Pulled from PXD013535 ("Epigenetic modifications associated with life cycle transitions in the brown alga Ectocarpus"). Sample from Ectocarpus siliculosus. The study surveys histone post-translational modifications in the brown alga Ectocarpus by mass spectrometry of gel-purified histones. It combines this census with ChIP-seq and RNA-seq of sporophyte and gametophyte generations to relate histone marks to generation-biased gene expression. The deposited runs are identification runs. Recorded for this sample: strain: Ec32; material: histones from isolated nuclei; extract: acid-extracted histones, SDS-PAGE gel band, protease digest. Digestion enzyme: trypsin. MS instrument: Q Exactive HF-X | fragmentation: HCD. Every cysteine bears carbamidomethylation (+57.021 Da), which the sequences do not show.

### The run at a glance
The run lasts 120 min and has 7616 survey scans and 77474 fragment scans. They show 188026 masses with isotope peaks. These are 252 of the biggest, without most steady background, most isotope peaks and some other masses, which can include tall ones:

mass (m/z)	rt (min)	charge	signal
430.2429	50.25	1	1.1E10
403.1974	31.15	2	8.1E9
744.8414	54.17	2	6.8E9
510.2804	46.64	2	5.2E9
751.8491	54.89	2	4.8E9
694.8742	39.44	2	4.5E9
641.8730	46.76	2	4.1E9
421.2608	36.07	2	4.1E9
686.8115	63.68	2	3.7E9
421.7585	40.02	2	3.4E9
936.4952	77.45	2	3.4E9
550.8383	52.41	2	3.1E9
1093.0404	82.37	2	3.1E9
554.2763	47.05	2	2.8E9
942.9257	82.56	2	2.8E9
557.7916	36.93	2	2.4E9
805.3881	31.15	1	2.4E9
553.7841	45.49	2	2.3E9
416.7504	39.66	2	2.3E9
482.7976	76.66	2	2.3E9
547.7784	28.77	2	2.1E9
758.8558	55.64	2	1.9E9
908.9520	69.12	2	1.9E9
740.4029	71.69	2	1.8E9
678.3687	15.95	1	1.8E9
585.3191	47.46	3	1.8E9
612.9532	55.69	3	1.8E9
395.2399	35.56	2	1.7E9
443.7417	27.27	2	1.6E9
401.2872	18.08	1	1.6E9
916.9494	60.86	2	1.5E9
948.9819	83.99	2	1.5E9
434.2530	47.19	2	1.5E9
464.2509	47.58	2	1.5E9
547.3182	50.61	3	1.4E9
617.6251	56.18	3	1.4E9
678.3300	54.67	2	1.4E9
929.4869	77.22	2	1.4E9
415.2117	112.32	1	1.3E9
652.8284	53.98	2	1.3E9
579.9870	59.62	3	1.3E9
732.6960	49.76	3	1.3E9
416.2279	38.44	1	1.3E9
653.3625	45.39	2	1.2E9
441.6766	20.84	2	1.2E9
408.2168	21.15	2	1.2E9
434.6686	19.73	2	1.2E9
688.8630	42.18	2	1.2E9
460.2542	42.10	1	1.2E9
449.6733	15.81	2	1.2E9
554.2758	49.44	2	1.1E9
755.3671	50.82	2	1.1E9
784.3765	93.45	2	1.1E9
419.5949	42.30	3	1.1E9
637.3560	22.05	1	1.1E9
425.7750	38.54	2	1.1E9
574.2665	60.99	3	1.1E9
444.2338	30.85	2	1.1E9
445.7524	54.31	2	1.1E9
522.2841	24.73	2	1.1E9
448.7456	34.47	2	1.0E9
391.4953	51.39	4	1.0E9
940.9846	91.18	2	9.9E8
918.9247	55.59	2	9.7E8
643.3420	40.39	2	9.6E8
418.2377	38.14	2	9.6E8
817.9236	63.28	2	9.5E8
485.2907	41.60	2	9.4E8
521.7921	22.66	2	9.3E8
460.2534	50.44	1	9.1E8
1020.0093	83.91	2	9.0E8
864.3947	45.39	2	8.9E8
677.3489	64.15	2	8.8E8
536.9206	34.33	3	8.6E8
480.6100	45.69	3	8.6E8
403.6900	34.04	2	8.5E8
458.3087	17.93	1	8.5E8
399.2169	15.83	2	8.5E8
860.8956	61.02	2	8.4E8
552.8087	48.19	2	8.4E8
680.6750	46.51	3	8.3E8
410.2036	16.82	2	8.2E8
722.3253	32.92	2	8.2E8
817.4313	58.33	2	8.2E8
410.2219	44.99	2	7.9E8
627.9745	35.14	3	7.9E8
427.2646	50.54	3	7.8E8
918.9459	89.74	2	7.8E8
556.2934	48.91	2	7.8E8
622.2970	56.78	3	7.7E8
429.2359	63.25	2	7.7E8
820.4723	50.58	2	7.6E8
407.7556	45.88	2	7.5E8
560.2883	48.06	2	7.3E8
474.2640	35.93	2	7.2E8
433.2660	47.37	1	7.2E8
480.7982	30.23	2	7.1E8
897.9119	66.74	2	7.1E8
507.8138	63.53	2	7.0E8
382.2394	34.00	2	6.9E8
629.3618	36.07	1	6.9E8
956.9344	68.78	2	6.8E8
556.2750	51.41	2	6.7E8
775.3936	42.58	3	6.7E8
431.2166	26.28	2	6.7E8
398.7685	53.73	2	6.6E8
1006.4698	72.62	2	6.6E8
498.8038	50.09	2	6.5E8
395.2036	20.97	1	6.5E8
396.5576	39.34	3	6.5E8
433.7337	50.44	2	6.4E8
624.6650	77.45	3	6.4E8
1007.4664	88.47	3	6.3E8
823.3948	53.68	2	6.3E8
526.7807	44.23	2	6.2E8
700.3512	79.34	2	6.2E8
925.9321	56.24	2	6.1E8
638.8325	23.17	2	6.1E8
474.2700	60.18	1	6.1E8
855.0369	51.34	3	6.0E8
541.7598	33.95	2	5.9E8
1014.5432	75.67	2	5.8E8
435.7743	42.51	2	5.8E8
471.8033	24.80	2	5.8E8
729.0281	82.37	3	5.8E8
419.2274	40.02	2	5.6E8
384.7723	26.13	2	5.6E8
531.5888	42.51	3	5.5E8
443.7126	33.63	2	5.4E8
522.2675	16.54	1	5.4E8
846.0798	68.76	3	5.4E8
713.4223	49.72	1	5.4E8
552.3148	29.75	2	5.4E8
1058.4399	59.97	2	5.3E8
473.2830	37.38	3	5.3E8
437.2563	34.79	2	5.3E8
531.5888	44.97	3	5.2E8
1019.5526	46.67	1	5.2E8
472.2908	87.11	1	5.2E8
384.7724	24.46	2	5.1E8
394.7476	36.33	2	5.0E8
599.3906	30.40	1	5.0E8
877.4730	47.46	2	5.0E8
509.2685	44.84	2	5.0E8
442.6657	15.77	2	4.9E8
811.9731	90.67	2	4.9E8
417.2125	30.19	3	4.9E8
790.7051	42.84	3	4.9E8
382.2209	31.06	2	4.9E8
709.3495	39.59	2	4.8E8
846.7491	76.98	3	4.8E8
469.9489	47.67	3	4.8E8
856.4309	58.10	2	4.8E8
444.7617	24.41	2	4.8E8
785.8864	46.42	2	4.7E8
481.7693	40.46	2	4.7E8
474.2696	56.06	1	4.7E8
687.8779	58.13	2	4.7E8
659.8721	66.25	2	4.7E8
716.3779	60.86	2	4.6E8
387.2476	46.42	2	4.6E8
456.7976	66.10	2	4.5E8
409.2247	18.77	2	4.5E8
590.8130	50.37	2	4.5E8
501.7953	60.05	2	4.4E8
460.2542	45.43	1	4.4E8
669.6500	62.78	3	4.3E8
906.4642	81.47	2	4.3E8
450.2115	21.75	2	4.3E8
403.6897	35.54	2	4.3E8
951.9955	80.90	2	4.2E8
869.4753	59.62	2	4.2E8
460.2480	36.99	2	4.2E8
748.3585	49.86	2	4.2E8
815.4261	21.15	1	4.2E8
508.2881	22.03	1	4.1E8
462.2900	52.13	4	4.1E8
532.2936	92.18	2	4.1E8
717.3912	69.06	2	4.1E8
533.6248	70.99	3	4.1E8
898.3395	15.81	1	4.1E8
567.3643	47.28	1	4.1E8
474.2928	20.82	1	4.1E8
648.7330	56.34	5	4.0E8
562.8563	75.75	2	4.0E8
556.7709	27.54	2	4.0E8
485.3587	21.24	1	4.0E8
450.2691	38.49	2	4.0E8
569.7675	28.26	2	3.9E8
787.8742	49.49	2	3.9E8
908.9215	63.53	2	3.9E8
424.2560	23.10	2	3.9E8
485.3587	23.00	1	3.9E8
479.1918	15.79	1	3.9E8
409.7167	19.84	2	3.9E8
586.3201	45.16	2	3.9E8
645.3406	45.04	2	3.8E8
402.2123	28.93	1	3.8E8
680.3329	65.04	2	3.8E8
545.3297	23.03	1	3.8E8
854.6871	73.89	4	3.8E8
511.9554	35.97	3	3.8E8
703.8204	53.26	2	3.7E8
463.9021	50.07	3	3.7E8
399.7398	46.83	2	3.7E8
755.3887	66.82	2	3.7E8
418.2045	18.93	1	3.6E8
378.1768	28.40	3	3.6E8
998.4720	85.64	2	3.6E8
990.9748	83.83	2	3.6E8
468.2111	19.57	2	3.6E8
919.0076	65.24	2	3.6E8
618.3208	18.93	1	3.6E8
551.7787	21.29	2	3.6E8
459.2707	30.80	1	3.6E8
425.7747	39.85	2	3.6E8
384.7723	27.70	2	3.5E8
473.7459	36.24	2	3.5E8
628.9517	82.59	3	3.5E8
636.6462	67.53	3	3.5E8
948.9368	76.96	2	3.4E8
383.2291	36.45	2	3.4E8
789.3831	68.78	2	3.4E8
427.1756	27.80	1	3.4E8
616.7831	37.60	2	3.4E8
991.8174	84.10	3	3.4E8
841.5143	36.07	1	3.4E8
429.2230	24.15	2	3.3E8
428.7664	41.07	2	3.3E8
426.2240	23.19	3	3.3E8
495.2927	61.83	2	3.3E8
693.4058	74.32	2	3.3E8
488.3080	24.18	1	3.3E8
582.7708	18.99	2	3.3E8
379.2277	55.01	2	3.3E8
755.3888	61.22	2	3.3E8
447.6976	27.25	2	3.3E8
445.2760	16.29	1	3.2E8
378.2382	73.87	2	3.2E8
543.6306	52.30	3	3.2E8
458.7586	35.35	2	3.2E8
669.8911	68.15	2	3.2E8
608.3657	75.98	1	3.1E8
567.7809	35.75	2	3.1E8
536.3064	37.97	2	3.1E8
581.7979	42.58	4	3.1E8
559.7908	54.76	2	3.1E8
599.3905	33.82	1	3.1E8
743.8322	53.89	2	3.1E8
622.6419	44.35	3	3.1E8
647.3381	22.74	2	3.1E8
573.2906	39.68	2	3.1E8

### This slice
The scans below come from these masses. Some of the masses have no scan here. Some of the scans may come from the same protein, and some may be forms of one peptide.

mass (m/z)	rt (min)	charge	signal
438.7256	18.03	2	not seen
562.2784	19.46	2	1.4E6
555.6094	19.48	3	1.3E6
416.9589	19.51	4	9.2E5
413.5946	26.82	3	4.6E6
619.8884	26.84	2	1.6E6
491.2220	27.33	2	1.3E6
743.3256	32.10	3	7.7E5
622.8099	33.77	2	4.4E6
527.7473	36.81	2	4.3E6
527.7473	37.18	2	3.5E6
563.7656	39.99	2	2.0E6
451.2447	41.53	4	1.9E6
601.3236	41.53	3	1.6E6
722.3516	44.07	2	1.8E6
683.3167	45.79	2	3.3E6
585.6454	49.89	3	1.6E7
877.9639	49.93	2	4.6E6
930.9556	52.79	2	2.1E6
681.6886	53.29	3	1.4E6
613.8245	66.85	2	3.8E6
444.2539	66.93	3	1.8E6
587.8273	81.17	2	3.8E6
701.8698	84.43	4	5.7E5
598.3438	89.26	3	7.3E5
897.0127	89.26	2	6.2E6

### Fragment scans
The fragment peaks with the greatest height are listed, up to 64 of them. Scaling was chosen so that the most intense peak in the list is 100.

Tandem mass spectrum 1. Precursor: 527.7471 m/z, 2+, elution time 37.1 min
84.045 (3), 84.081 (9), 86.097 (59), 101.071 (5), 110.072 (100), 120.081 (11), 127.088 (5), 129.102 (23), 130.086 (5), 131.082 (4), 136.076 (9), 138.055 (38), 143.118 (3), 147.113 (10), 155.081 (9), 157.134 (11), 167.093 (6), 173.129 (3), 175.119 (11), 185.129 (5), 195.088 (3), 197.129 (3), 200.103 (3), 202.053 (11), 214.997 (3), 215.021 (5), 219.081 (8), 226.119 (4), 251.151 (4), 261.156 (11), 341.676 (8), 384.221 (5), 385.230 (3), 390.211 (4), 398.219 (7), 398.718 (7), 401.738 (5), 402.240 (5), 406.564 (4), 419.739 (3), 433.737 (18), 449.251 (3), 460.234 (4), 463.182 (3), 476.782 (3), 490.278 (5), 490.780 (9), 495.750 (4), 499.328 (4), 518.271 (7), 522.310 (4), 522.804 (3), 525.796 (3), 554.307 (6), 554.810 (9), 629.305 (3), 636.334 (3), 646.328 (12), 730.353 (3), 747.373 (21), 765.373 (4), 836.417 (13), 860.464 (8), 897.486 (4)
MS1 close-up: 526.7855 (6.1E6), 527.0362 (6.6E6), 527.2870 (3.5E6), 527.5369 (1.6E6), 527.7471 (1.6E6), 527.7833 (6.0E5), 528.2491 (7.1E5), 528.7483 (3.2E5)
Annotation: 86.10 [imm L/I] | 129.10 [y1-18] | 747.37 [y6-18] | 836.42 [y7] | 261.16 [y2] | 120.08 [imm F] | 147.11 [y1] | 155.08 [b2-64] | 84.08 [imm K-17] | 219.08 [b2] | 130.09 [y1-17] | 226.12 [b3-64] | 495.75 [prec-64(2+)] | 765.37 [y6] | 636.33 [y5] | 84.05 [imm E-18] | 463.18 [int(AEDF)]
Sequence: AM(+15.99)AEDFINK
Conf.: near certain, 99%
Runners-up: none
From: Cyclic nucleotide-binding domain-containing protein (Esi_0173_0022, D7FN16)
Likely interfering peptide: HGRIAM(+15.99)LAIAGHLTQQNTR (4+, m/z 526.79): 175.12 [y1] | 195.09 [b2] | 390.21 [y3] | 518.27 [y4] | 646.33 [y5] | 860.46 [y7]

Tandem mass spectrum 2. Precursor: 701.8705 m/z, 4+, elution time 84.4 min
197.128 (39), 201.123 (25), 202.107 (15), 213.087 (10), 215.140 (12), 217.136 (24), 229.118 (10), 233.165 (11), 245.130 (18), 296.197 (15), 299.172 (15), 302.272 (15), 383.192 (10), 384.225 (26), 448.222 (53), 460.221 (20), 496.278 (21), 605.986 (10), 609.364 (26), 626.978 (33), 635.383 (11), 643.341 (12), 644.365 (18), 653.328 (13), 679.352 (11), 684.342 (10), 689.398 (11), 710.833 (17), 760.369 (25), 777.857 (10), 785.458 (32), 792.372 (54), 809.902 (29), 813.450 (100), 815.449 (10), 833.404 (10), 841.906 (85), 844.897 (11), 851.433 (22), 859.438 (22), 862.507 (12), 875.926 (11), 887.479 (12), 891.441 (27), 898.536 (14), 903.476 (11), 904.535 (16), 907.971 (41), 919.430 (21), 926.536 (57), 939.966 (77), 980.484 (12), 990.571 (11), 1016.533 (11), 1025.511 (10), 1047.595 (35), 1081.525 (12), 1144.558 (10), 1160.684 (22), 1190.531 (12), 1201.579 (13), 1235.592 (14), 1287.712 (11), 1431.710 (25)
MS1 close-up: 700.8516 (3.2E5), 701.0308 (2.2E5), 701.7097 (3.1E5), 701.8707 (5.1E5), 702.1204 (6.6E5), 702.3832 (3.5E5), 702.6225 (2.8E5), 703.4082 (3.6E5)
Annotation: -
Sequence: no reliable match

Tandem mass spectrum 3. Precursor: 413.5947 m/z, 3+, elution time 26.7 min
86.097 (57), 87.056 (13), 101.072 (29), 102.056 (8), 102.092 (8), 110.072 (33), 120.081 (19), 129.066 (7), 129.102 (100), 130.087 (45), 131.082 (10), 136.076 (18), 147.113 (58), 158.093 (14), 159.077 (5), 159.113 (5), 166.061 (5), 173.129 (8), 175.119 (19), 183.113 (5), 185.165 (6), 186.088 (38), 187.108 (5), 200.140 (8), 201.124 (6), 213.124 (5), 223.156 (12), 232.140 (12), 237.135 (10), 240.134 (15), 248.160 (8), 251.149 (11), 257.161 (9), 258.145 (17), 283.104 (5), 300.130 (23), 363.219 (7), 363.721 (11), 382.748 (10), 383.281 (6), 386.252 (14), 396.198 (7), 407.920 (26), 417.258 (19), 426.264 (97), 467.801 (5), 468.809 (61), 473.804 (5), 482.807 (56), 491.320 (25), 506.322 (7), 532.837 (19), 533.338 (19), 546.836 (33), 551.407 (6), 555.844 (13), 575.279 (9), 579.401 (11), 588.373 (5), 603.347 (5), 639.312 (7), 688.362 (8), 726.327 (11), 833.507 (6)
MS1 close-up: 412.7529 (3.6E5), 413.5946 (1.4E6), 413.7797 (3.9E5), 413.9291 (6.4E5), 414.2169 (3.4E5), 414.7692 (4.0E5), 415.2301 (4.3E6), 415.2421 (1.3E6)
Annotation: 129.10 [y1-18] | 426.26 [b8(2+)] | 147.11 [y1] | 86.10 [imm L/I] | 482.81 [b9(2+)] | 130.09 [y1-17] | 546.84 [b10(2+)] | 101.07 [imm Q] | 407.92 [prec-17(3+)] | 533.34 [y10-18(2+) iso1] | 417.26 [b8-18(2+)] | 532.84 [y10-18(2+)] | 258.15 [y2-17] | 382.75 [b7(2+)] | 257.16 [y2-18] | 506.32 [b4-17] | 833.51 [b8-18] | 473.80 [b9-18(2+)] | 603.35 [y6]
Sequence: RRPLIGASLQK
Conf.: near certain, 99%
Runners-up: none
From: Cyclic nucleotide-binding domain-containing protein (Esi_0173_0022, D7FN16)

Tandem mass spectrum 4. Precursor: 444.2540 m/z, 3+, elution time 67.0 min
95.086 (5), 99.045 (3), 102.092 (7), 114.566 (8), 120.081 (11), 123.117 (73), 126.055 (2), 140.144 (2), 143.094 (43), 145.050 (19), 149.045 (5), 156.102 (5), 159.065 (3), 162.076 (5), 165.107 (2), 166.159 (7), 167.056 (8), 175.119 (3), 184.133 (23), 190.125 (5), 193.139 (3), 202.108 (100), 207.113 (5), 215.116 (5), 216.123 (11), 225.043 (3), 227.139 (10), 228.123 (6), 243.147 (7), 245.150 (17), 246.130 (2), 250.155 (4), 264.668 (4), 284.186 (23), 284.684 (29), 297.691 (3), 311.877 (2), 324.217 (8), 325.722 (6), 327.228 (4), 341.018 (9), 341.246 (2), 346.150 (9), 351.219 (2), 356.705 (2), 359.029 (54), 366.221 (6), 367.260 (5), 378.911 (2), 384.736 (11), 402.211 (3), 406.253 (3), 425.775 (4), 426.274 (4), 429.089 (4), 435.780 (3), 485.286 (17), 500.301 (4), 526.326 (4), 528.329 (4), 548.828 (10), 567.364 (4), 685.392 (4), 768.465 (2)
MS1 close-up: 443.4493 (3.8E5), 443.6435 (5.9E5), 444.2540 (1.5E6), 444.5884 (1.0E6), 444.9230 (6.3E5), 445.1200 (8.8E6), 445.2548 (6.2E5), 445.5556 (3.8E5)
Annotation: 120.08 [imm F] | 548.83 [y9(2+)] | 366.22 [y9(3+)] | 207.11 [a2] | 500.30 [y8(2+)] | 435.78 [y7(2+)] | 175.12 [y1]
Sequence: FSPEELLALRR
Conf.: very likely, 90%
Runners-up: none
From: Uncharacterized protein (Esi_0062_0006, D8LR20)

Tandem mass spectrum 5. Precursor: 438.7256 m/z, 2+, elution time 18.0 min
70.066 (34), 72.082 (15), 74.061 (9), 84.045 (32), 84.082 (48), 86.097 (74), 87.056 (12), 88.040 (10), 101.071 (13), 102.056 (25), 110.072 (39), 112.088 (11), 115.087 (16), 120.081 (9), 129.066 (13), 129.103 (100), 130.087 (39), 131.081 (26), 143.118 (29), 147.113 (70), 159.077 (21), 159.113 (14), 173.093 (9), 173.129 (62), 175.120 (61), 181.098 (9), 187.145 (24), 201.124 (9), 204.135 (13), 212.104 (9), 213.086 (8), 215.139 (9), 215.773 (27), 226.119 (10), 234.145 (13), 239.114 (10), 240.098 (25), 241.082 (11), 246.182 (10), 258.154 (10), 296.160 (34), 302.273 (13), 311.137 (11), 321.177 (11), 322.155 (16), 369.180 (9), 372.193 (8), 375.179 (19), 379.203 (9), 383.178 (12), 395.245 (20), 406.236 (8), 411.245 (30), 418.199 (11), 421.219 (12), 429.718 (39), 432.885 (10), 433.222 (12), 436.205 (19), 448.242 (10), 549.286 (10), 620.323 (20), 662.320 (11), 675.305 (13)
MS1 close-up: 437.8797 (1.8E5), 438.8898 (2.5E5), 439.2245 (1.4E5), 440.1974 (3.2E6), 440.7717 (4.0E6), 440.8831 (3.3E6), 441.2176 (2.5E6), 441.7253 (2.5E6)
Annotation: 129.10 [y1-18] | 86.10 [imm L/I] | 147.11 [y1] | 84.08 [imm K-17] | 429.72 [prec-18(2+)] | 130.09 [y1-17] | 84.05 [imm Q-17] | 240.10 [b2-17] | 620.32 [y6] | 436.21 [y4] | 234.15 [y2] | 101.07 [a1] | 311.14 [b3-17] | 321.18 [y3] | 239.11 [b2-18] | 88.04 [imm D] | 549.29 [y5]
Sequence: QQALDSSK
Conf.: near certain, 99%
Runners-up: none
From: Coiled-coil domain-containing protein 12 (Esi_0030_0165, D8LKM1)

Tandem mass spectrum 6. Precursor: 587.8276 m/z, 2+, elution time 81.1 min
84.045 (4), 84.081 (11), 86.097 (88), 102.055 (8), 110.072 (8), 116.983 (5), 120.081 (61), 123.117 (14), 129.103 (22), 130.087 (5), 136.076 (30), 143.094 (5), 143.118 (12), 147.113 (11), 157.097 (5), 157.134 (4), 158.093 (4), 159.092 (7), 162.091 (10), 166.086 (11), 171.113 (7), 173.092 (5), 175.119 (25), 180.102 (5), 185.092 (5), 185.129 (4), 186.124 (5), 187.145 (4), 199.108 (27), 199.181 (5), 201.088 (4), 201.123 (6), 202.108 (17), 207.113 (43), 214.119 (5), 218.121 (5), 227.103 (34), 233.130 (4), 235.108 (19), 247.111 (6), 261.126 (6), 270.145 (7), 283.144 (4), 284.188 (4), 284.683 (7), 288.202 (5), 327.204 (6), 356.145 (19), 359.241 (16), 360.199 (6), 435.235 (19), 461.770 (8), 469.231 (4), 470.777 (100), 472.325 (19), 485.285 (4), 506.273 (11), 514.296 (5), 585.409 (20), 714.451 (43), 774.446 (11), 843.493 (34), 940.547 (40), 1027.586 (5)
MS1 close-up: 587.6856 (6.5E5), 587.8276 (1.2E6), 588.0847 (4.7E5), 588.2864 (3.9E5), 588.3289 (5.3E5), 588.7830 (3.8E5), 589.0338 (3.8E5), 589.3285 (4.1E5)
Annotation: 470.78 [y8(2+)] | 86.10 [imm L/I] | 120.08 [imm F] | 207.11 [a2] | 714.45 [y6] | 940.55 [y8] | 227.10 [int(PE)] | 843.49 [y7] | 199.11 [int(PE-28)] | 175.12 [y1] | 585.41 [y5] | 356.15 [int(PEE)] | 472.33 [y4] | 235.11 [b2] | 359.24 [y3] | 102.06 [imm E] | 461.77 [y8-18(2+)] | 185.09 [int(SP)] | 288.20 [y2] | 514.30 [y9(2+)] | 157.10 [int(SP-28)] | 1027.59 [y9] | 469.23 [int(PEEL)] | 84.05 [imm E-18] | 158.09 [y1-17] | 185.13 [int(LA)] | 157.13 [int(LA-28)]
Sequence: FSPEELLALR
Conf.: near certain, 99%
Runners-up: none
From: Uncharacterized protein (Esi_0062_0006, D8LR20)

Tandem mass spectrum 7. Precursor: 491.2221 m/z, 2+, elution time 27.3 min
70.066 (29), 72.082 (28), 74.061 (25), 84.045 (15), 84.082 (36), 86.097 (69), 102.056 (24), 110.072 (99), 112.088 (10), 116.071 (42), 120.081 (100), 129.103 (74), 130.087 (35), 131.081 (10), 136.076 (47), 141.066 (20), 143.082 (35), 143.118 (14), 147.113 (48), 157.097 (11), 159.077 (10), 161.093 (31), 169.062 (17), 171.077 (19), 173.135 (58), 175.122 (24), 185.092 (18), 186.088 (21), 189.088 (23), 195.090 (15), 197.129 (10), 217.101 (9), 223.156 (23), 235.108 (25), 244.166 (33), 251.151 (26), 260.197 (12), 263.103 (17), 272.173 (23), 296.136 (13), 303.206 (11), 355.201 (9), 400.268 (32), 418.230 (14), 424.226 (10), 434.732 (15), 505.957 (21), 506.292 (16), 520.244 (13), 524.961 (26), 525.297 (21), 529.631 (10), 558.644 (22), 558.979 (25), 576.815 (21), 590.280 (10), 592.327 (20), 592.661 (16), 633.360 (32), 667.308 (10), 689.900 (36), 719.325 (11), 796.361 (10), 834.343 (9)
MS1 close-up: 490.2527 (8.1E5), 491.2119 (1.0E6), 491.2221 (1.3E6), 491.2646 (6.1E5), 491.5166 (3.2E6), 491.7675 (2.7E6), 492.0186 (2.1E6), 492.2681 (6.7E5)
Annotation: 120.08 [imm F] | 129.10 [y1-18] | 147.11 [y1] | 84.08 [imm K-17] | 130.09 [y1-17] | 244.17 [y2] | 70.07 [imm P] | 102.06 [imm E] | 186.09 [b2] | 169.06 [b2-17] | 84.05 [imm E-18] | 520.24 [y4] | 796.36 [y6] | 667.31 [y5] | 355.20 [y3-18]
Sequence: ANEFM(+15.99)EPK
Conf.: likely, 80%
Runners-up: none
From: Nad-dependent epimerase/dehydratase (Esi_0062_0044, D8LR35), if the peptide is right

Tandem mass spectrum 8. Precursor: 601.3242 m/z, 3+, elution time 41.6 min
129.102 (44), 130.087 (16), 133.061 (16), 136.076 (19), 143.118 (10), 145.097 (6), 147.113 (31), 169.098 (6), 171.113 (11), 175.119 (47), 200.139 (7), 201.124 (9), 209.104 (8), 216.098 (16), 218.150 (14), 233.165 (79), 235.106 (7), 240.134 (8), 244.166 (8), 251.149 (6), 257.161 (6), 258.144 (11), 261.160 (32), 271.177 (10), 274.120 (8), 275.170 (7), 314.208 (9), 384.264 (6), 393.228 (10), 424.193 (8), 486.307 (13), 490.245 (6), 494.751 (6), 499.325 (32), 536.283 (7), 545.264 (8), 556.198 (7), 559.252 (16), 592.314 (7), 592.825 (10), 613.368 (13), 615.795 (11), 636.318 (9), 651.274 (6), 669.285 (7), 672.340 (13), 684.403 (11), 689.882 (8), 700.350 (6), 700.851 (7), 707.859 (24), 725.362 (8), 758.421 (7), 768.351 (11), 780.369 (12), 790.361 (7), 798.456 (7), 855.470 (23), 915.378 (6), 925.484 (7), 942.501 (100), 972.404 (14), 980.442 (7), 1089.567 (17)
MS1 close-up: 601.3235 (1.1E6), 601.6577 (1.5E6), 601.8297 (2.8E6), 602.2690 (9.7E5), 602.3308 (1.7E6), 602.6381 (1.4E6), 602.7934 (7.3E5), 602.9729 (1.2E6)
Annotation: 129.10 [y1-18] | 147.11 [y1] | 707.86 [b13(2+)] | 216.10 [b2] | 130.09 [y1-17] | 559.25 [b10(2+)] | 672.34 [b12(2+)] | 258.14 [y2-17] | 615.80 [b11(2+)] | 424.19 [b4] | 689.88 [y12(2+)] | 275.17 [y2] | 758.42 [y13(2+)] | 980.44 [b9] | 257.16 [y2-18]
Sequence: SQAHIDAQEHLLAIQK
Conf.: near certain, 99%
Runners-up: none
From: Cyclic nucleotide-binding domain-containing protein (Esi_0173_0022, D7FN16)
Likely interfering peptide: IFSGNANPALAK (2+, m/z 601.83): 218.15 [y2] | 261.16 [b2] | 499.33 [y5] | 613.37 [y6] | 684.40 [y7] | 855.47 [y9] | 942.50 [y10] | 1089.57 [y11]

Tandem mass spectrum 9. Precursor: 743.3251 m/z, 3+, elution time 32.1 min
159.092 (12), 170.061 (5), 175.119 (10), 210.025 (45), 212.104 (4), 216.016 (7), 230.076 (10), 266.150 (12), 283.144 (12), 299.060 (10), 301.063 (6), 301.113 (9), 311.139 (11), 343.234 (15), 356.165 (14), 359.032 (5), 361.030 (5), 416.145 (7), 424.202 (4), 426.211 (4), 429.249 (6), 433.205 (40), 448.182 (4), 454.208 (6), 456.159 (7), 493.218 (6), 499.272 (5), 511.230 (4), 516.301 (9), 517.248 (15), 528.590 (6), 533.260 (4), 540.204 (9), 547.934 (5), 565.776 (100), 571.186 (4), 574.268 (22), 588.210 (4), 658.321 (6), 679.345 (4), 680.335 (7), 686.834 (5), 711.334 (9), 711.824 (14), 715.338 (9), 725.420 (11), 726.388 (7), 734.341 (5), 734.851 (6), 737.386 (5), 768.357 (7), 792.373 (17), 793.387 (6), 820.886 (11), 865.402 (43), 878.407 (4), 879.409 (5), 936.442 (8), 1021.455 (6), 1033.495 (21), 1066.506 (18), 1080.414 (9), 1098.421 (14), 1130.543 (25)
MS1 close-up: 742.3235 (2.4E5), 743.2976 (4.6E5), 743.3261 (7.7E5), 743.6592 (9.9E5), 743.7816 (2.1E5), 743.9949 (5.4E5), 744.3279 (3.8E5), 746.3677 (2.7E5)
Annotation: 565.78 [y14(2+)] | 865.40 [y11] | 433.21 [y11(2+)] | 1130.54 [y14] | 574.27 [y8] | 1033.50 [y13] | 792.37 [y21(2+)] | 517.25 [y7] | 356.17 [y9(2+)] | 1098.42 [b14] | 159.09 [imm W] | 266.15 [int(APP)] | 820.89 [y22(2+)] | 175.12 [y1] | 230.08 [int(GGD)] | 1080.41 [b14-18] | 715.34 [y19(2+)] | 711.33 [y9] | 936.44 [y12] | 768.36 [y10] | 1021.46 [y27(2+)] | 658.32 [y17(2+)] | 686.83 [y18(2+)] | 588.21 [b6] | 212.10 [int(GPG)] | 878.41 [y23(2+)]
Sequence: WGGGDDGPGGGGGAPPAPGHGGGGGGGR
Conf.: near certain, 99%
Runners-up: none
From: Uncharacterized protein (Esi_0062_0006, D8LR20)

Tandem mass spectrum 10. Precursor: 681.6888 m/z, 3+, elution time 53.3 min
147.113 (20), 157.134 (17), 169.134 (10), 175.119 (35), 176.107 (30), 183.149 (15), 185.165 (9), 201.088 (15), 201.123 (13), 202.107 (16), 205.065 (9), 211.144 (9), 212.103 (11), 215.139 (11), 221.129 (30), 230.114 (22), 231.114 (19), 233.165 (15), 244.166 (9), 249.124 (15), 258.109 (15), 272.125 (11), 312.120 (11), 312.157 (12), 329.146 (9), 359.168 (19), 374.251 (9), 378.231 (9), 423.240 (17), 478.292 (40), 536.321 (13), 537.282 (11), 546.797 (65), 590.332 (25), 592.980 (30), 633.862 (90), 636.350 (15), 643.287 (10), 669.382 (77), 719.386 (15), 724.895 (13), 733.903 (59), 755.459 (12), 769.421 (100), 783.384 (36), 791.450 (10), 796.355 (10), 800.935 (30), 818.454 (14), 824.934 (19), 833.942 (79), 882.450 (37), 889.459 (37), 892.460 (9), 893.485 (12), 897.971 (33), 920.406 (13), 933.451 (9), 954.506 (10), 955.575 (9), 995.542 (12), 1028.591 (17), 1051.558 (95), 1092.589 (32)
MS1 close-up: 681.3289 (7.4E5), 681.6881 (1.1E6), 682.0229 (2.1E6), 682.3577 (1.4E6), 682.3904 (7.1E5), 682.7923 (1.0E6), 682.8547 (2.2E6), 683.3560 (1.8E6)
Annotation: 769.42 [y14(2+)] | 633.86 [y11(2+)] | 833.94 [y15(2+)] | 669.38 [y12(2+)] | 733.90 [y13(2+)] | 478.29 [y8(2+)] | 889.46 [y16-17(2+)] | 175.12 [y1] | 897.97 [y16(2+)] | 221.13 [a2] | 230.11 [int(TQ)] | 824.93 [y15-18(2+)] | 359.17 [b3-18] | 231.11 [b2-18] | 258.11 [int(QE)] | 201.09 [int(EA)] | 249.12 [b2] | 724.90 [y13-18(2+)] | 201.12 [int(VT)] | 755.46 [y6] | 312.16 [int(PVD)] | 212.10 [int(TQ-18)] | 272.13 [int(AEA)] | 378.23 [y6(2+)] | 955.58 [y8] | 329.15 [int(QEA)]
Sequence: FTQEAEAPVDVTPEVVRR
Conf.: near certain, 99%
Runners-up: none
From: Cyclic nucleotide-binding domain-containing protein (Esi_0173_0022, D7FN16)

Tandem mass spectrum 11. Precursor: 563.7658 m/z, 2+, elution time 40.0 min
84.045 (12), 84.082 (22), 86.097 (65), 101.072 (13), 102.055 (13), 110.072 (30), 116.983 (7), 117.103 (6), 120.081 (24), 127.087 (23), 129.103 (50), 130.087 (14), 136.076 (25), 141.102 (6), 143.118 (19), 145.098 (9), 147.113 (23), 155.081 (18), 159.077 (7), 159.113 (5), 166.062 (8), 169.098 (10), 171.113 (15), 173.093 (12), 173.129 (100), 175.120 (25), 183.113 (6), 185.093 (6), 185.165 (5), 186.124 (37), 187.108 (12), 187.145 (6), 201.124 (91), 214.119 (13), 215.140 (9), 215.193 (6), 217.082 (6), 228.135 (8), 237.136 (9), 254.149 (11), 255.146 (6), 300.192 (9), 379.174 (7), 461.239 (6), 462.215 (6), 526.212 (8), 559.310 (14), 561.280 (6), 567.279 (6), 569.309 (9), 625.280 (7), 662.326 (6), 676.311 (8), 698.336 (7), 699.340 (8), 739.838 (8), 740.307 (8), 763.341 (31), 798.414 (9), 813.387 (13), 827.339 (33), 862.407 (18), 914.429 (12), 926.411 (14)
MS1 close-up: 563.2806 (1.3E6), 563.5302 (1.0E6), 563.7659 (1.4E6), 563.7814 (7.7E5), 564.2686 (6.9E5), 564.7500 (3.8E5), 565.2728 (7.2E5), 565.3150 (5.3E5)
Annotation: 173.13 [a2] | 201.12 [b2] | 86.10 [imm L/I] | 827.34 [y7] | 763.34 [y7-64] | 175.12 [y1] | 862.41 [y8-64] | 926.41 [y8] | 300.19 [b3] | 740.31 [y6] | 676.31 [y6-64] | 526.21 [y4] | 625.28 [y5] | 379.17 [y3] | 462.22 [y4-64] | 561.28 [y5-64] | 183.11 [b2-18]
Sequence: SLVSDVM(+15.99)GM(+15.99)R
Conf.: near certain, 99%
Runners-up: none
From: Cyclic nucleotide-binding domain-containing protein (Esi_0173_0022, D7FN16)

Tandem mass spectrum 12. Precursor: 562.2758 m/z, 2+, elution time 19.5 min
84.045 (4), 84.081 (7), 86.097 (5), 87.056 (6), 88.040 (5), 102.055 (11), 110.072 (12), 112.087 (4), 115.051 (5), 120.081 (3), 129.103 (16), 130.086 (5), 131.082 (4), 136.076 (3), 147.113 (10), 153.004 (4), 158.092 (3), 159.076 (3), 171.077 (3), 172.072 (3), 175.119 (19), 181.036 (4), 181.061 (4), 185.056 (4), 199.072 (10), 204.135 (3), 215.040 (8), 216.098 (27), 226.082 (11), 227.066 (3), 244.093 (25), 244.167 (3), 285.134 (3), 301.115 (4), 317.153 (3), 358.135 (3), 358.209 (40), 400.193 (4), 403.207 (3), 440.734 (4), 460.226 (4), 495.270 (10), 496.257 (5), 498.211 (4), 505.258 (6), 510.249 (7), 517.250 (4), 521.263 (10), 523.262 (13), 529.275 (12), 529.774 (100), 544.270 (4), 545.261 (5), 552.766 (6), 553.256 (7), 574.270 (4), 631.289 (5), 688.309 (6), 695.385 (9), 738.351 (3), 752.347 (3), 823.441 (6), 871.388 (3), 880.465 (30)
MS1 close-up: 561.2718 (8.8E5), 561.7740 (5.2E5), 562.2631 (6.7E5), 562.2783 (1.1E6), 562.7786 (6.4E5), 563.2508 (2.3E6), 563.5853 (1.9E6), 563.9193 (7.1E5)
Annotation: -
Sequence: no confident match

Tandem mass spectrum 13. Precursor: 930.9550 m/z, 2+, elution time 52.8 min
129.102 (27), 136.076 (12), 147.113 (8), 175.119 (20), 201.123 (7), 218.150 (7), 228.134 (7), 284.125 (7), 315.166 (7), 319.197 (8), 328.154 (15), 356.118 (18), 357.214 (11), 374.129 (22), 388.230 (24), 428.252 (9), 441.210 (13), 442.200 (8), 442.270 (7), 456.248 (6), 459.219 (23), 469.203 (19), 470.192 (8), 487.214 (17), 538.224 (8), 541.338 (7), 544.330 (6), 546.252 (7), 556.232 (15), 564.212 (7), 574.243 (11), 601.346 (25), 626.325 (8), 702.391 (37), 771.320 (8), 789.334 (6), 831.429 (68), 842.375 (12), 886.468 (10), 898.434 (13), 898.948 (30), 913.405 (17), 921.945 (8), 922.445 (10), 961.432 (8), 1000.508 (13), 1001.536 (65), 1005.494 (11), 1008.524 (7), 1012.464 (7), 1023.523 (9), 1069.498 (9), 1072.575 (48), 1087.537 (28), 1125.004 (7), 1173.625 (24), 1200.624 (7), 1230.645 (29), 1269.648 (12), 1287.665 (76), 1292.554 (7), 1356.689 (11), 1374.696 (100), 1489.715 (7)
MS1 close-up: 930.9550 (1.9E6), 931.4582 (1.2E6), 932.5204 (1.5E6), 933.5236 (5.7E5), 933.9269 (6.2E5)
Annotation: 1374.70 [y16] | 1287.67 [y15] | 831.43 [y9] | 1001.54 [y11] | 1072.58 [y12] | 702.39 [y8] | 1230.65 [y14] | 601.35 [y7] | 388.23 [y4] | 1173.63 [y13] | 459.22 [a6] | 374.13 [b5] | 175.12 [y1] | 469.20 [b6-18] | 356.12 [b5-18] | 913.41 [b12-18] | 487.21 [b6] | 556.23 [b7-18] | 842.38 [b11-18] | 1269.65 [y15-18] | 1356.69 [y16-18] | 574.24 [b7] | 922.45 [prec-17(2+)] | 771.32 [b10-18] | 921.95 [prec-18(2+)] | 315.17 [int(SGGL)] | 546.25 [a7] | 1012.46 [b13-18] | 201.12 [int(LS)] | 228.13 [int(GGL)] | 789.33 [b10]
Sequence: DGSGGLSGGTAAVETGGVGGVR
Conf.: near certain, 99%
Runners-up: none
From: Uncharacterized protein (Esi_0062_0006, D8LR20)

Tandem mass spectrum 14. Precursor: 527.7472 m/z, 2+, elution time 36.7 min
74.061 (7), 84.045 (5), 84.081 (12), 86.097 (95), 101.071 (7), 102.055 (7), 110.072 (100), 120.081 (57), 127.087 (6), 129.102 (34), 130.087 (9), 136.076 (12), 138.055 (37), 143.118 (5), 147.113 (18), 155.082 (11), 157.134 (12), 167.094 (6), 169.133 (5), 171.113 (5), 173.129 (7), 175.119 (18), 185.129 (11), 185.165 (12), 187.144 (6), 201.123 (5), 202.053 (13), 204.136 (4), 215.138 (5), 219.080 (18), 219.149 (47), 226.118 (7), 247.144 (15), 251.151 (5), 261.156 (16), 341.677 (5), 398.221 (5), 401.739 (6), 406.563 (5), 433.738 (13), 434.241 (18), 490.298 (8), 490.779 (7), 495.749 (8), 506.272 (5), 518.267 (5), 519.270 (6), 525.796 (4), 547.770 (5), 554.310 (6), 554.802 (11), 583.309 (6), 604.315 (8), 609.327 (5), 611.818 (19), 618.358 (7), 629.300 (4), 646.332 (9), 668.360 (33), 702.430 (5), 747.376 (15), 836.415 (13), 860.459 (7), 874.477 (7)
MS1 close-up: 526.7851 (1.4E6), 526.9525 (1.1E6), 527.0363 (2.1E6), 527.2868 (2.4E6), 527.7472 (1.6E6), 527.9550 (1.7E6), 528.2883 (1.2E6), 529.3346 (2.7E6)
The same precursor as scan 1 and at about the same time. Shared peaks include that scan's b2, y1, y2 and y7.
Annotation: 86.10 [imm L/I] | 120.08 [imm F] | 129.10 [y1-18] | 147.11 [y1] | 219.08 [b2] | 261.16 [y2] | 747.38 [y6-18] | 836.42 [y7] | 84.08 [imm K-17] | 155.08 [b2-64] | 130.09 [y1-17] | 495.75 [prec-64(2+)] | 102.06 [imm E] | 226.12 [b3-64] | 84.05 [imm E-18]
Sequence: AM(+15.99)AEDFINK
Conf.: very likely, 90%
Runners-up: none
From: Cyclic nucleotide-binding domain-containing protein (Esi_0173_0022, D7FN16)

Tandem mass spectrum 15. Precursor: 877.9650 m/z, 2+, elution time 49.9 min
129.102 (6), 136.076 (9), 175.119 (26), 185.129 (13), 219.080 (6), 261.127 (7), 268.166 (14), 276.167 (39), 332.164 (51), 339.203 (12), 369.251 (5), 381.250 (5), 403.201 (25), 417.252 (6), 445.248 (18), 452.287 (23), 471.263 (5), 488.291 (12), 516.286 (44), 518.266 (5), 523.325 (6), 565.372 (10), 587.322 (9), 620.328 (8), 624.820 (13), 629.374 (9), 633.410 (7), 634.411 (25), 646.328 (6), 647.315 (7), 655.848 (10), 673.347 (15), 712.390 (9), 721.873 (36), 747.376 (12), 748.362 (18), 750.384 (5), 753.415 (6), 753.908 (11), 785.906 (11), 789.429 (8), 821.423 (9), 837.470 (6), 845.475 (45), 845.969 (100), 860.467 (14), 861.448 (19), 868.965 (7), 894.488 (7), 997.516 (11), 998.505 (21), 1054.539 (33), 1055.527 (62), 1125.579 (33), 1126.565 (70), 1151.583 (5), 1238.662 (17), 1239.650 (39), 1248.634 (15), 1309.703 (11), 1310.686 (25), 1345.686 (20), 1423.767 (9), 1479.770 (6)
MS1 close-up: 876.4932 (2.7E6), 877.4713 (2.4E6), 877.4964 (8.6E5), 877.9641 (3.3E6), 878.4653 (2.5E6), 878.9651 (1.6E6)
Annotation: 721.87 [y16(2+)] | 175.12 [y1] | 1345.69 [y15] | 673.35 [y15(2+)] | 1248.63 [y14] | 624.82 [y14(2+)] | 185.13 [b2] | 785.91 [y18(2+)] | 821.42 [y19(2+)] | 868.97 [prec-18(2+)] | 1151.58 [y13] | 750.38 [y17(2+)]
Sequence: IAAGPPPPETGGGGLGPPGR
Conf.: very likely, 90%
Runners-up: none
From: Uncharacterized protein (Esi_0062_0006, D8LR20)

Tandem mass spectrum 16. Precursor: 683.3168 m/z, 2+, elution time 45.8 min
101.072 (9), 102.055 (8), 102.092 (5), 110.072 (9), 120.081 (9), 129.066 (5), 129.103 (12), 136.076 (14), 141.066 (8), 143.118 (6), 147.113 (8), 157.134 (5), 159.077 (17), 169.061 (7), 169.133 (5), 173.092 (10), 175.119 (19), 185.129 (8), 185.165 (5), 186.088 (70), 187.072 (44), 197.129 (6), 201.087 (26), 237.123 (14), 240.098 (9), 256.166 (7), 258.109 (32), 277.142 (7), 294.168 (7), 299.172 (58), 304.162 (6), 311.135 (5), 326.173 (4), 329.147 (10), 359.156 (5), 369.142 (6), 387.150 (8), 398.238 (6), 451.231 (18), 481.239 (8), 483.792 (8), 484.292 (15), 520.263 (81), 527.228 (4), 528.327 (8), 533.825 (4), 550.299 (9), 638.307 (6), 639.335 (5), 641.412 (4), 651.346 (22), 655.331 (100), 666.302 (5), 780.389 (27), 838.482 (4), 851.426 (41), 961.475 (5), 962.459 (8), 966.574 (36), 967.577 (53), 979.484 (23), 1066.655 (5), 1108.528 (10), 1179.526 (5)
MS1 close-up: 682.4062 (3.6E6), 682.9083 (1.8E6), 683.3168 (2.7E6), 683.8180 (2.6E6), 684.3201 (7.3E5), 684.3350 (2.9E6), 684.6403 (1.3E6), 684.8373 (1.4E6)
Annotation: 187.07 [b2] | 851.43 [y7] | 258.11 [b3] | 780.39 [y6] | 979.48 [y8] | 651.35 [y5] | 175.12 [y1] | 451.23 [y3] | 159.08 [a2] | 329.15 [int(AEQ)] | 1108.53 [y9] | 120.08 [imm F] | 101.07 [imm Q] | 240.10 [b3-18] | 550.30 [y4] | 387.15 [b4] | 962.46 [y8-17] | 102.06 [imm E] | 481.24 [y8-18(2+)] | 169.06 [b2-18] | 304.16 [y2] | 369.14 [b4-18] | 311.14 [int(AEQ-18)] | 961.48 [y8-18] | 359.16 [a4]
Sequence: GEAEQAETVFER
Conf.: near certain, 99%
Runners-up: none
From: Cyclic nucleotide-binding domain-containing protein (Esi_0173_0022, D7FN16)

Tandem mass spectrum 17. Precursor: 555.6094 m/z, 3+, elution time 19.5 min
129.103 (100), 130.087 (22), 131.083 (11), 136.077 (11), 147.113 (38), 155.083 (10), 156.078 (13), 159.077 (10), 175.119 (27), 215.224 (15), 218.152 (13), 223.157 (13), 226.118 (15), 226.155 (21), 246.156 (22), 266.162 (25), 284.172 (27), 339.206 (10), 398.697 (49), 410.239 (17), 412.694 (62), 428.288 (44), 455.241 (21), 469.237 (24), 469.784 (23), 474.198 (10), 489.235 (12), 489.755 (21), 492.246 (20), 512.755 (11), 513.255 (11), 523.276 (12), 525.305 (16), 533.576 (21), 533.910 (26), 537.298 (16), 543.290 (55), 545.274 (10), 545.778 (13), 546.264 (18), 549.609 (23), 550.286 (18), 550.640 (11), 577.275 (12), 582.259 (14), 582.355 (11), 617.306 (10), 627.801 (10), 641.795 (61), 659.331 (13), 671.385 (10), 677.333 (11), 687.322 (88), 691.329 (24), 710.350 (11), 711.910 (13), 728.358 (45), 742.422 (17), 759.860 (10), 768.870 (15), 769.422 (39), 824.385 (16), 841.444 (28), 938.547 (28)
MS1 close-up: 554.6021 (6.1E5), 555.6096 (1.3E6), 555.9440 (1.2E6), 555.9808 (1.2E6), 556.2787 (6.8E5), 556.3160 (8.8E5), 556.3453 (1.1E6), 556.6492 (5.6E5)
Annotation: 129.10 [y1-18] | 687.32 [b5] | 412.69 [b6(2+)] | 641.80 [b10(2+)] | 728.36 [y6] | 147.11 [y1] | 841.44 [y7] | 284.17 [y2] | 266.16 [y2-18] | 469.24 [b7(2+)] | 691.33 [b11(2+)] | 549.61 [prec-18(3+)] | 130.09 [y1-17] | 489.76 [y8(2+)] | 824.39 [b6] | 659.33 [a5] | 577.28 [b9(2+)] | 136.08 [imm Y] | 513.26 [b8(2+) iso1] | 512.76 [b8(2+)] | 710.35 [y6-18] | 759.86 [b12(2+)]
Sequence: YRETHHISEEVHK
Conf.: near certain, 99%
Runners-up: none
From: Cyclic nucleotide-binding domain-containing protein (Esi_0173_0022, D7FN16)

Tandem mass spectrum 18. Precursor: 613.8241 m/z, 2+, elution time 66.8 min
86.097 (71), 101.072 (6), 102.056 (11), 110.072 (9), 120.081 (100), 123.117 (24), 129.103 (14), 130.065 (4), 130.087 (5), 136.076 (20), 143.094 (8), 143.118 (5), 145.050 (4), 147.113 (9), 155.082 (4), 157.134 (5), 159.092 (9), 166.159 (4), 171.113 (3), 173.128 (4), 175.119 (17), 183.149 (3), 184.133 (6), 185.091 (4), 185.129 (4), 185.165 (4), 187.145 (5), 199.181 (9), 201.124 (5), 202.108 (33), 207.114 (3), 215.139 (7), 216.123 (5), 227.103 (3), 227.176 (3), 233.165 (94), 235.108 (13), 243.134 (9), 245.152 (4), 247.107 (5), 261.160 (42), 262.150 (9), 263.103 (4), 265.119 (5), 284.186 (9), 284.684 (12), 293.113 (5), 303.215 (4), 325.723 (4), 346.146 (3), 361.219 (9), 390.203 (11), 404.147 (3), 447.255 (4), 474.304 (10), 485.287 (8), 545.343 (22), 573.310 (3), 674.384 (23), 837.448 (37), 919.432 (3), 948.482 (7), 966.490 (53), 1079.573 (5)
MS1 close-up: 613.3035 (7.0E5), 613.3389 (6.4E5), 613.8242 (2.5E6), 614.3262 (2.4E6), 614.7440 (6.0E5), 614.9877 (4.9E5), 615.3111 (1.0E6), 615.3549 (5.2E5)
Annotation: 120.08 [imm F] | 233.17 [a2] | 86.10 [imm L/I] | 966.49 [y8] | 261.16 [b2] | 837.45 [y7] | 674.38 [y6] | 545.34 [y5] | 136.08 [imm Y] | 175.12 [y1] | 102.06 [imm E] | 390.20 [b3] | 474.30 [y4] | 361.22 [y3] | 243.13 [int(LE)] | 262.15 [y2] | 215.14 [int(LE-28)] | 948.48 [y8-18] | 1079.57 [y9] | 265.12 [int(EY-28)] | 157.13 [int(AL-28)] | 293.11 [int(EY)] | 185.13 [int(AL)]
Sequence: FLEYEALVSR
Conf.: near certain, 99%
Runners-up: none
From: Cyclic nucleotide-binding domain-containing protein (Esi_0173_0022, D7FN16)

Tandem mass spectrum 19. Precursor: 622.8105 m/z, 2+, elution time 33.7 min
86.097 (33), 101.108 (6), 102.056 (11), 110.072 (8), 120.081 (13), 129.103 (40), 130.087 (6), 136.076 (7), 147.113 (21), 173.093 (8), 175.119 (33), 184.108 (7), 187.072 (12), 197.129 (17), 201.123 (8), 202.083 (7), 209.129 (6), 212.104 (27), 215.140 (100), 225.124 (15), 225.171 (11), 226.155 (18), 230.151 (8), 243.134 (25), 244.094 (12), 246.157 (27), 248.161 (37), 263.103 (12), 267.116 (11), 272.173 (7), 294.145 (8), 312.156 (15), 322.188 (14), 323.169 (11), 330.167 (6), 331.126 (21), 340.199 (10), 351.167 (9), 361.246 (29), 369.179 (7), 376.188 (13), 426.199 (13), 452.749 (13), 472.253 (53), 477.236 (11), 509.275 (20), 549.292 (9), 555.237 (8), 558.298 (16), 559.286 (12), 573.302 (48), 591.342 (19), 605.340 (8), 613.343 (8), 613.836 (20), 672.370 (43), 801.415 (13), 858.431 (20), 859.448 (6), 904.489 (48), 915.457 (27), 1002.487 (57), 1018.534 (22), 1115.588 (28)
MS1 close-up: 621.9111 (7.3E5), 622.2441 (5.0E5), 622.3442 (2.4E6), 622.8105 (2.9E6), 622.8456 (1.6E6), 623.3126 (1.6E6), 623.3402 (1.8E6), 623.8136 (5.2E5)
Annotation: 215.14 [a2] | 1002.49 [y10] | 472.25 [y4] | 573.30 [y5] | 672.37 [y6] | 86.10 [imm L/I] | 175.12 [y1] | 246.16 [y2] | 915.46 [y9] | 243.13 [b2] | 331.13 [int(SGGE)] | 858.43 [y8] | 312.16 [b3-18] | 225.12 [b2-18] | 801.42 [y7] | 426.20 [b5-18] | 187.07 [int(GE)] | 244.09 [int(GGE)] | 102.06 [a1] | 201.12 [int(LS)] | 369.18 [b4-18] | 202.08 [int(SGG)] | 330.17 [b3]
Sequence: ELSGGEVTPEAR
Conf.: near certain, 99%
Runners-up: none
From: Cyclic nucleotide-binding domain-containing protein (Esi_0173_0022, D7FN16)
Likely interfering peptide: KPNPYQEVLR (2+, m/z 622.34): 226.16 [b2] | 340.20 [b3] | 904.49 [y7] | 1018.53 [y8] | 1115.59 [y9]

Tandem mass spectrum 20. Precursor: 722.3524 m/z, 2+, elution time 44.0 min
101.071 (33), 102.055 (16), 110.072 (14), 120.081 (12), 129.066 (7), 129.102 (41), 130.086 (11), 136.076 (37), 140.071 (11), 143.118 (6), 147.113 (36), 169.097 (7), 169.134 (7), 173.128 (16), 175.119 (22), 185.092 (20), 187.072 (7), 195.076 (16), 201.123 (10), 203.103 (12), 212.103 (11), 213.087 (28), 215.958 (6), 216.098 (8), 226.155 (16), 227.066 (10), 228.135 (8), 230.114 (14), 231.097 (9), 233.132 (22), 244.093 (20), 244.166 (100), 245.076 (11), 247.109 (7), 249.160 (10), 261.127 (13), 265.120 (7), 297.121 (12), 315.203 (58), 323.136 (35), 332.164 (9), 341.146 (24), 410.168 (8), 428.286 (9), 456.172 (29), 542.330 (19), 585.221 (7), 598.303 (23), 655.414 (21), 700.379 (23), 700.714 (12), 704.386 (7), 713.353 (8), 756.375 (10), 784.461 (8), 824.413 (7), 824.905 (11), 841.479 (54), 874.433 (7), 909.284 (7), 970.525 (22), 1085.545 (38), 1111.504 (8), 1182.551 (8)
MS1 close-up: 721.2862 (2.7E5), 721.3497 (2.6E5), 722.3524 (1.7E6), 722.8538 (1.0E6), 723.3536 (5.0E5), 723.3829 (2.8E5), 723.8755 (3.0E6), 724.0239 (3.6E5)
Annotation: 244.17 [y2] | 315.20 [y3] | 841.48 [y8] | 129.10 [y1-18] | 1085.55 [y10] | 147.11 [y1] | 101.07 [imm Q] | 456.17 [b4-18] | 213.09 [b2-18] | 341.15 [b3-18] | 598.30 [y11-18(2+)] | 970.53 [y9] | 655.41 [y6] | 244.09 [int(QD)] | 542.33 [y5] | 226.16 [y2-18] | 102.06 [a1] | 230.11 [int(TQ)] | 203.10 [a2] | 130.09 [y1-17] | 245.08 [int(DE)] | 212.10 [int(TQ-18)] | 227.07 [int(DE-18)] | 231.10 [b2] | 428.29 [y4] | 216.10 [int(QD-28)] | 713.35 [prec-18(2+)] | 784.46 [y7] | 228.14 [int(LN)] | 585.22 [b5-18] | 187.07 [int(EG)] | 169.10 [int(AP)]
Sequence: ETQDEGELNIAPK
Conf.: near certain, 99%
Runners-up: none
From: Coiled-coil domain-containing protein 12 (Esi_0030_0165, D8LKM1)

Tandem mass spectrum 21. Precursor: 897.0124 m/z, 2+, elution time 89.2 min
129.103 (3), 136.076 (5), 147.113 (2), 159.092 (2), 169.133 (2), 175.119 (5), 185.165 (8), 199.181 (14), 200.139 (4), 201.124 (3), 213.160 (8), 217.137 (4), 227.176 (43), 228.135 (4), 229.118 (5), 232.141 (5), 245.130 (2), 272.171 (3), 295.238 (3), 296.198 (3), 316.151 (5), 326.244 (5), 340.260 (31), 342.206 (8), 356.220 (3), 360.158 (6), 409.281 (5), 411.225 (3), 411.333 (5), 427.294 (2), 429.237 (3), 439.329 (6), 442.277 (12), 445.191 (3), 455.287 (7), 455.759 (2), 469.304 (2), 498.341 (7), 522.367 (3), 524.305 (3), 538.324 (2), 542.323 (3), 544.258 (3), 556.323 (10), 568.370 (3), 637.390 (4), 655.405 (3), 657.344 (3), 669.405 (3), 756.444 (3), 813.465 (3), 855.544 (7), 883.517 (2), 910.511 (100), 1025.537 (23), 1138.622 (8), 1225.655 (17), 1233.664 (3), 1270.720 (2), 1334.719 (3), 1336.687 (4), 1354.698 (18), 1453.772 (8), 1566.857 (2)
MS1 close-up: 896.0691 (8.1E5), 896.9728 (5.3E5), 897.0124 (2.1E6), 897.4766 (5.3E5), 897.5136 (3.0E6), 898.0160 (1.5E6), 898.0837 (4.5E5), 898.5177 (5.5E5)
Annotation: 910.51 [y9] | 227.18 [b2] | 340.26 [b3] | 1025.54 [y10] | 1354.70 [y13] | 1225.66 [y12] | 199.18 [a2] | 442.28 [y4] | 556.32 [y5] | 1453.77 [y14] | 213.16 [int(LV)] | 1138.62 [y11] | 185.17 [int(LV-28)] | 455.29 [int(LLVE)] | 439.33 [b4] | 175.12 [y1] | 229.12 [int(VE)] | 232.14 [y2] | 316.15 [int(VES)] | 411.33 [a4] | 326.24 [int(LLV)] | 200.14 [int(IN-28)] | 228.14 [int(IN)] | 637.39 [b6-18] | 1336.69 [y13-18] | 568.37 [b5] | 813.47 [y8] | 201.12 [int(SL)] | 655.41 [b6] | 669.41 [y6] | 445.19 [int(ESLD)] | 756.44 [y7] | 1334.72 [b13-17] | 429.24 [int(LVES)] | 455.76 [y9(2+)] | 883.52 [b8] | 1566.86 [y15]
Sequence: LLLVESLDPGSINPIGR
Conf.: near certain, 99%
Runners-up: none
From: Cyclic nucleotide-binding domain-containing protein (Esi_0173_0022, D7FN16)
Likely interfering peptide: IMDVTSSGM(+15.99)PFLPLLR (2+, m/z 896.97): 245.13 [b2] | 360.16 [b3] | 498.34 [y4] | 855.54 [y7] | 1233.66 [y11]

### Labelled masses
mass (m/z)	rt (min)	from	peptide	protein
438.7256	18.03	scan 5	QQALDSSK	Coiled-coil domain-containing protein 12 (D8LKM1)
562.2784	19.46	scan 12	unknown	-
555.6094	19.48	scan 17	YRETHHISEEVHK	Cyclic nucleotide-binding domain-containing protein (D7FN16)
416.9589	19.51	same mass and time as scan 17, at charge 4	YRETHHISEEVHK	Cyclic nucleotide-binding domain-containing protein (D7FN16)
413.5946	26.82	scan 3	RRPLIGASLQK	Cyclic nucleotide-binding domain-containing protein (D7FN16)
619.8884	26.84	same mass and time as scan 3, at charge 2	RRPLIGASLQK	Cyclic nucleotide-binding domain-containing protein (D7FN16)
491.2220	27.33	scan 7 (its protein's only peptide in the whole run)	ANEFM(+15.99)EPK (uncertain)	Nad-dependent epimerase/dehydratase (D8LR35), if the peptide is right (rests on one peptide)
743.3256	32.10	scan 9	WGGGDDGPGGGGGAPPAPGHGGGGGGGR	Uncharacterized protein (D8LR20)
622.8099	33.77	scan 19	ELSGGEVTPEAR	Cyclic nucleotide-binding domain-containing protein (D7FN16)
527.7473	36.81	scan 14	AM(+15.99)AEDFINK	Cyclic nucleotide-binding domain-containing protein (D7FN16)
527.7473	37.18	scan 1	AM(+15.99)AEDFINK	Cyclic nucleotide-binding domain-containing protein (D7FN16)
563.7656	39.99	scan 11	SLVSDVM(+15.99)GM(+15.99)R	Cyclic nucleotide-binding domain-containing protein (D7FN16)
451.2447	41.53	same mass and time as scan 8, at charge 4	SQAHIDAQEHLLAIQK	Cyclic nucleotide-binding domain-containing protein (D7FN16)
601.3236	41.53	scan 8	SQAHIDAQEHLLAIQK	Cyclic nucleotide-binding domain-containing protein (D7FN16)
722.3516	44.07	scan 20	ETQDEGELNIAPK	Coiled-coil domain-containing protein 12 (D8LKM1)
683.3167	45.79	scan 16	GEAEQAETVFER	Cyclic nucleotide-binding domain-containing protein (D7FN16)
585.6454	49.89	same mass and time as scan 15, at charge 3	IAAGPPPPETGGGGLGPPGR	Uncharacterized protein (D8LR20)
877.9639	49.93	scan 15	IAAGPPPPETGGGGLGPPGR	Uncharacterized protein (D8LR20)
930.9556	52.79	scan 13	DGSGGLSGGTAAVETGGVGGVR	Uncharacterized protein (D8LR20)
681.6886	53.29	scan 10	FTQEAEAPVDVTPEVVRR	Cyclic nucleotide-binding domain-containing protein (D7FN16)
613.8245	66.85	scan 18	FLEYEALVSR	Cyclic nucleotide-binding domain-containing protein (D7FN16)
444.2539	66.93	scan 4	FSPEELLALRR	Uncharacterized protein (D8LR20)
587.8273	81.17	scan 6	FSPEELLALR	Uncharacterized protein (D8LR20)
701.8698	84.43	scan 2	unknown	-
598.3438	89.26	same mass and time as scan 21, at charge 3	LLLVESLDPGSINPIGR	Cyclic nucleotide-binding domain-containing protein (D7FN16)
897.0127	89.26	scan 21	LLLVESLDPGSINPIGR	Cyclic nucleotide-binding domain-containing protein (D7FN16)

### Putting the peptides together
- Scans 1, 3, 8, 10, 11, 14, 16, 17, 18, 19 and 21: 10 peptides of Cyclic nucleotide-binding domain-containing protein (Esi_0173_0022, D7FN16). These scans cover residues 63-74, 268-285, 340-349, 384-403, 416-432, 438-450, 480-501 and 509-524 of its 554 residues.
- Scans 4, 6, 9, 13 and 15: 5 peptides of Uncharacterized protein (Esi_0062_0006, D8LR20). These scans cover residues 104-145, 162-172 and 230-257 of its 449 residues.
- Scans 5 and 20: 2 peptides of Coiled-coil domain-containing protein 12 (Esi_0030_0165, D8LKM1). These scans cover residues 37-44 and 107-119 of its 185 residues.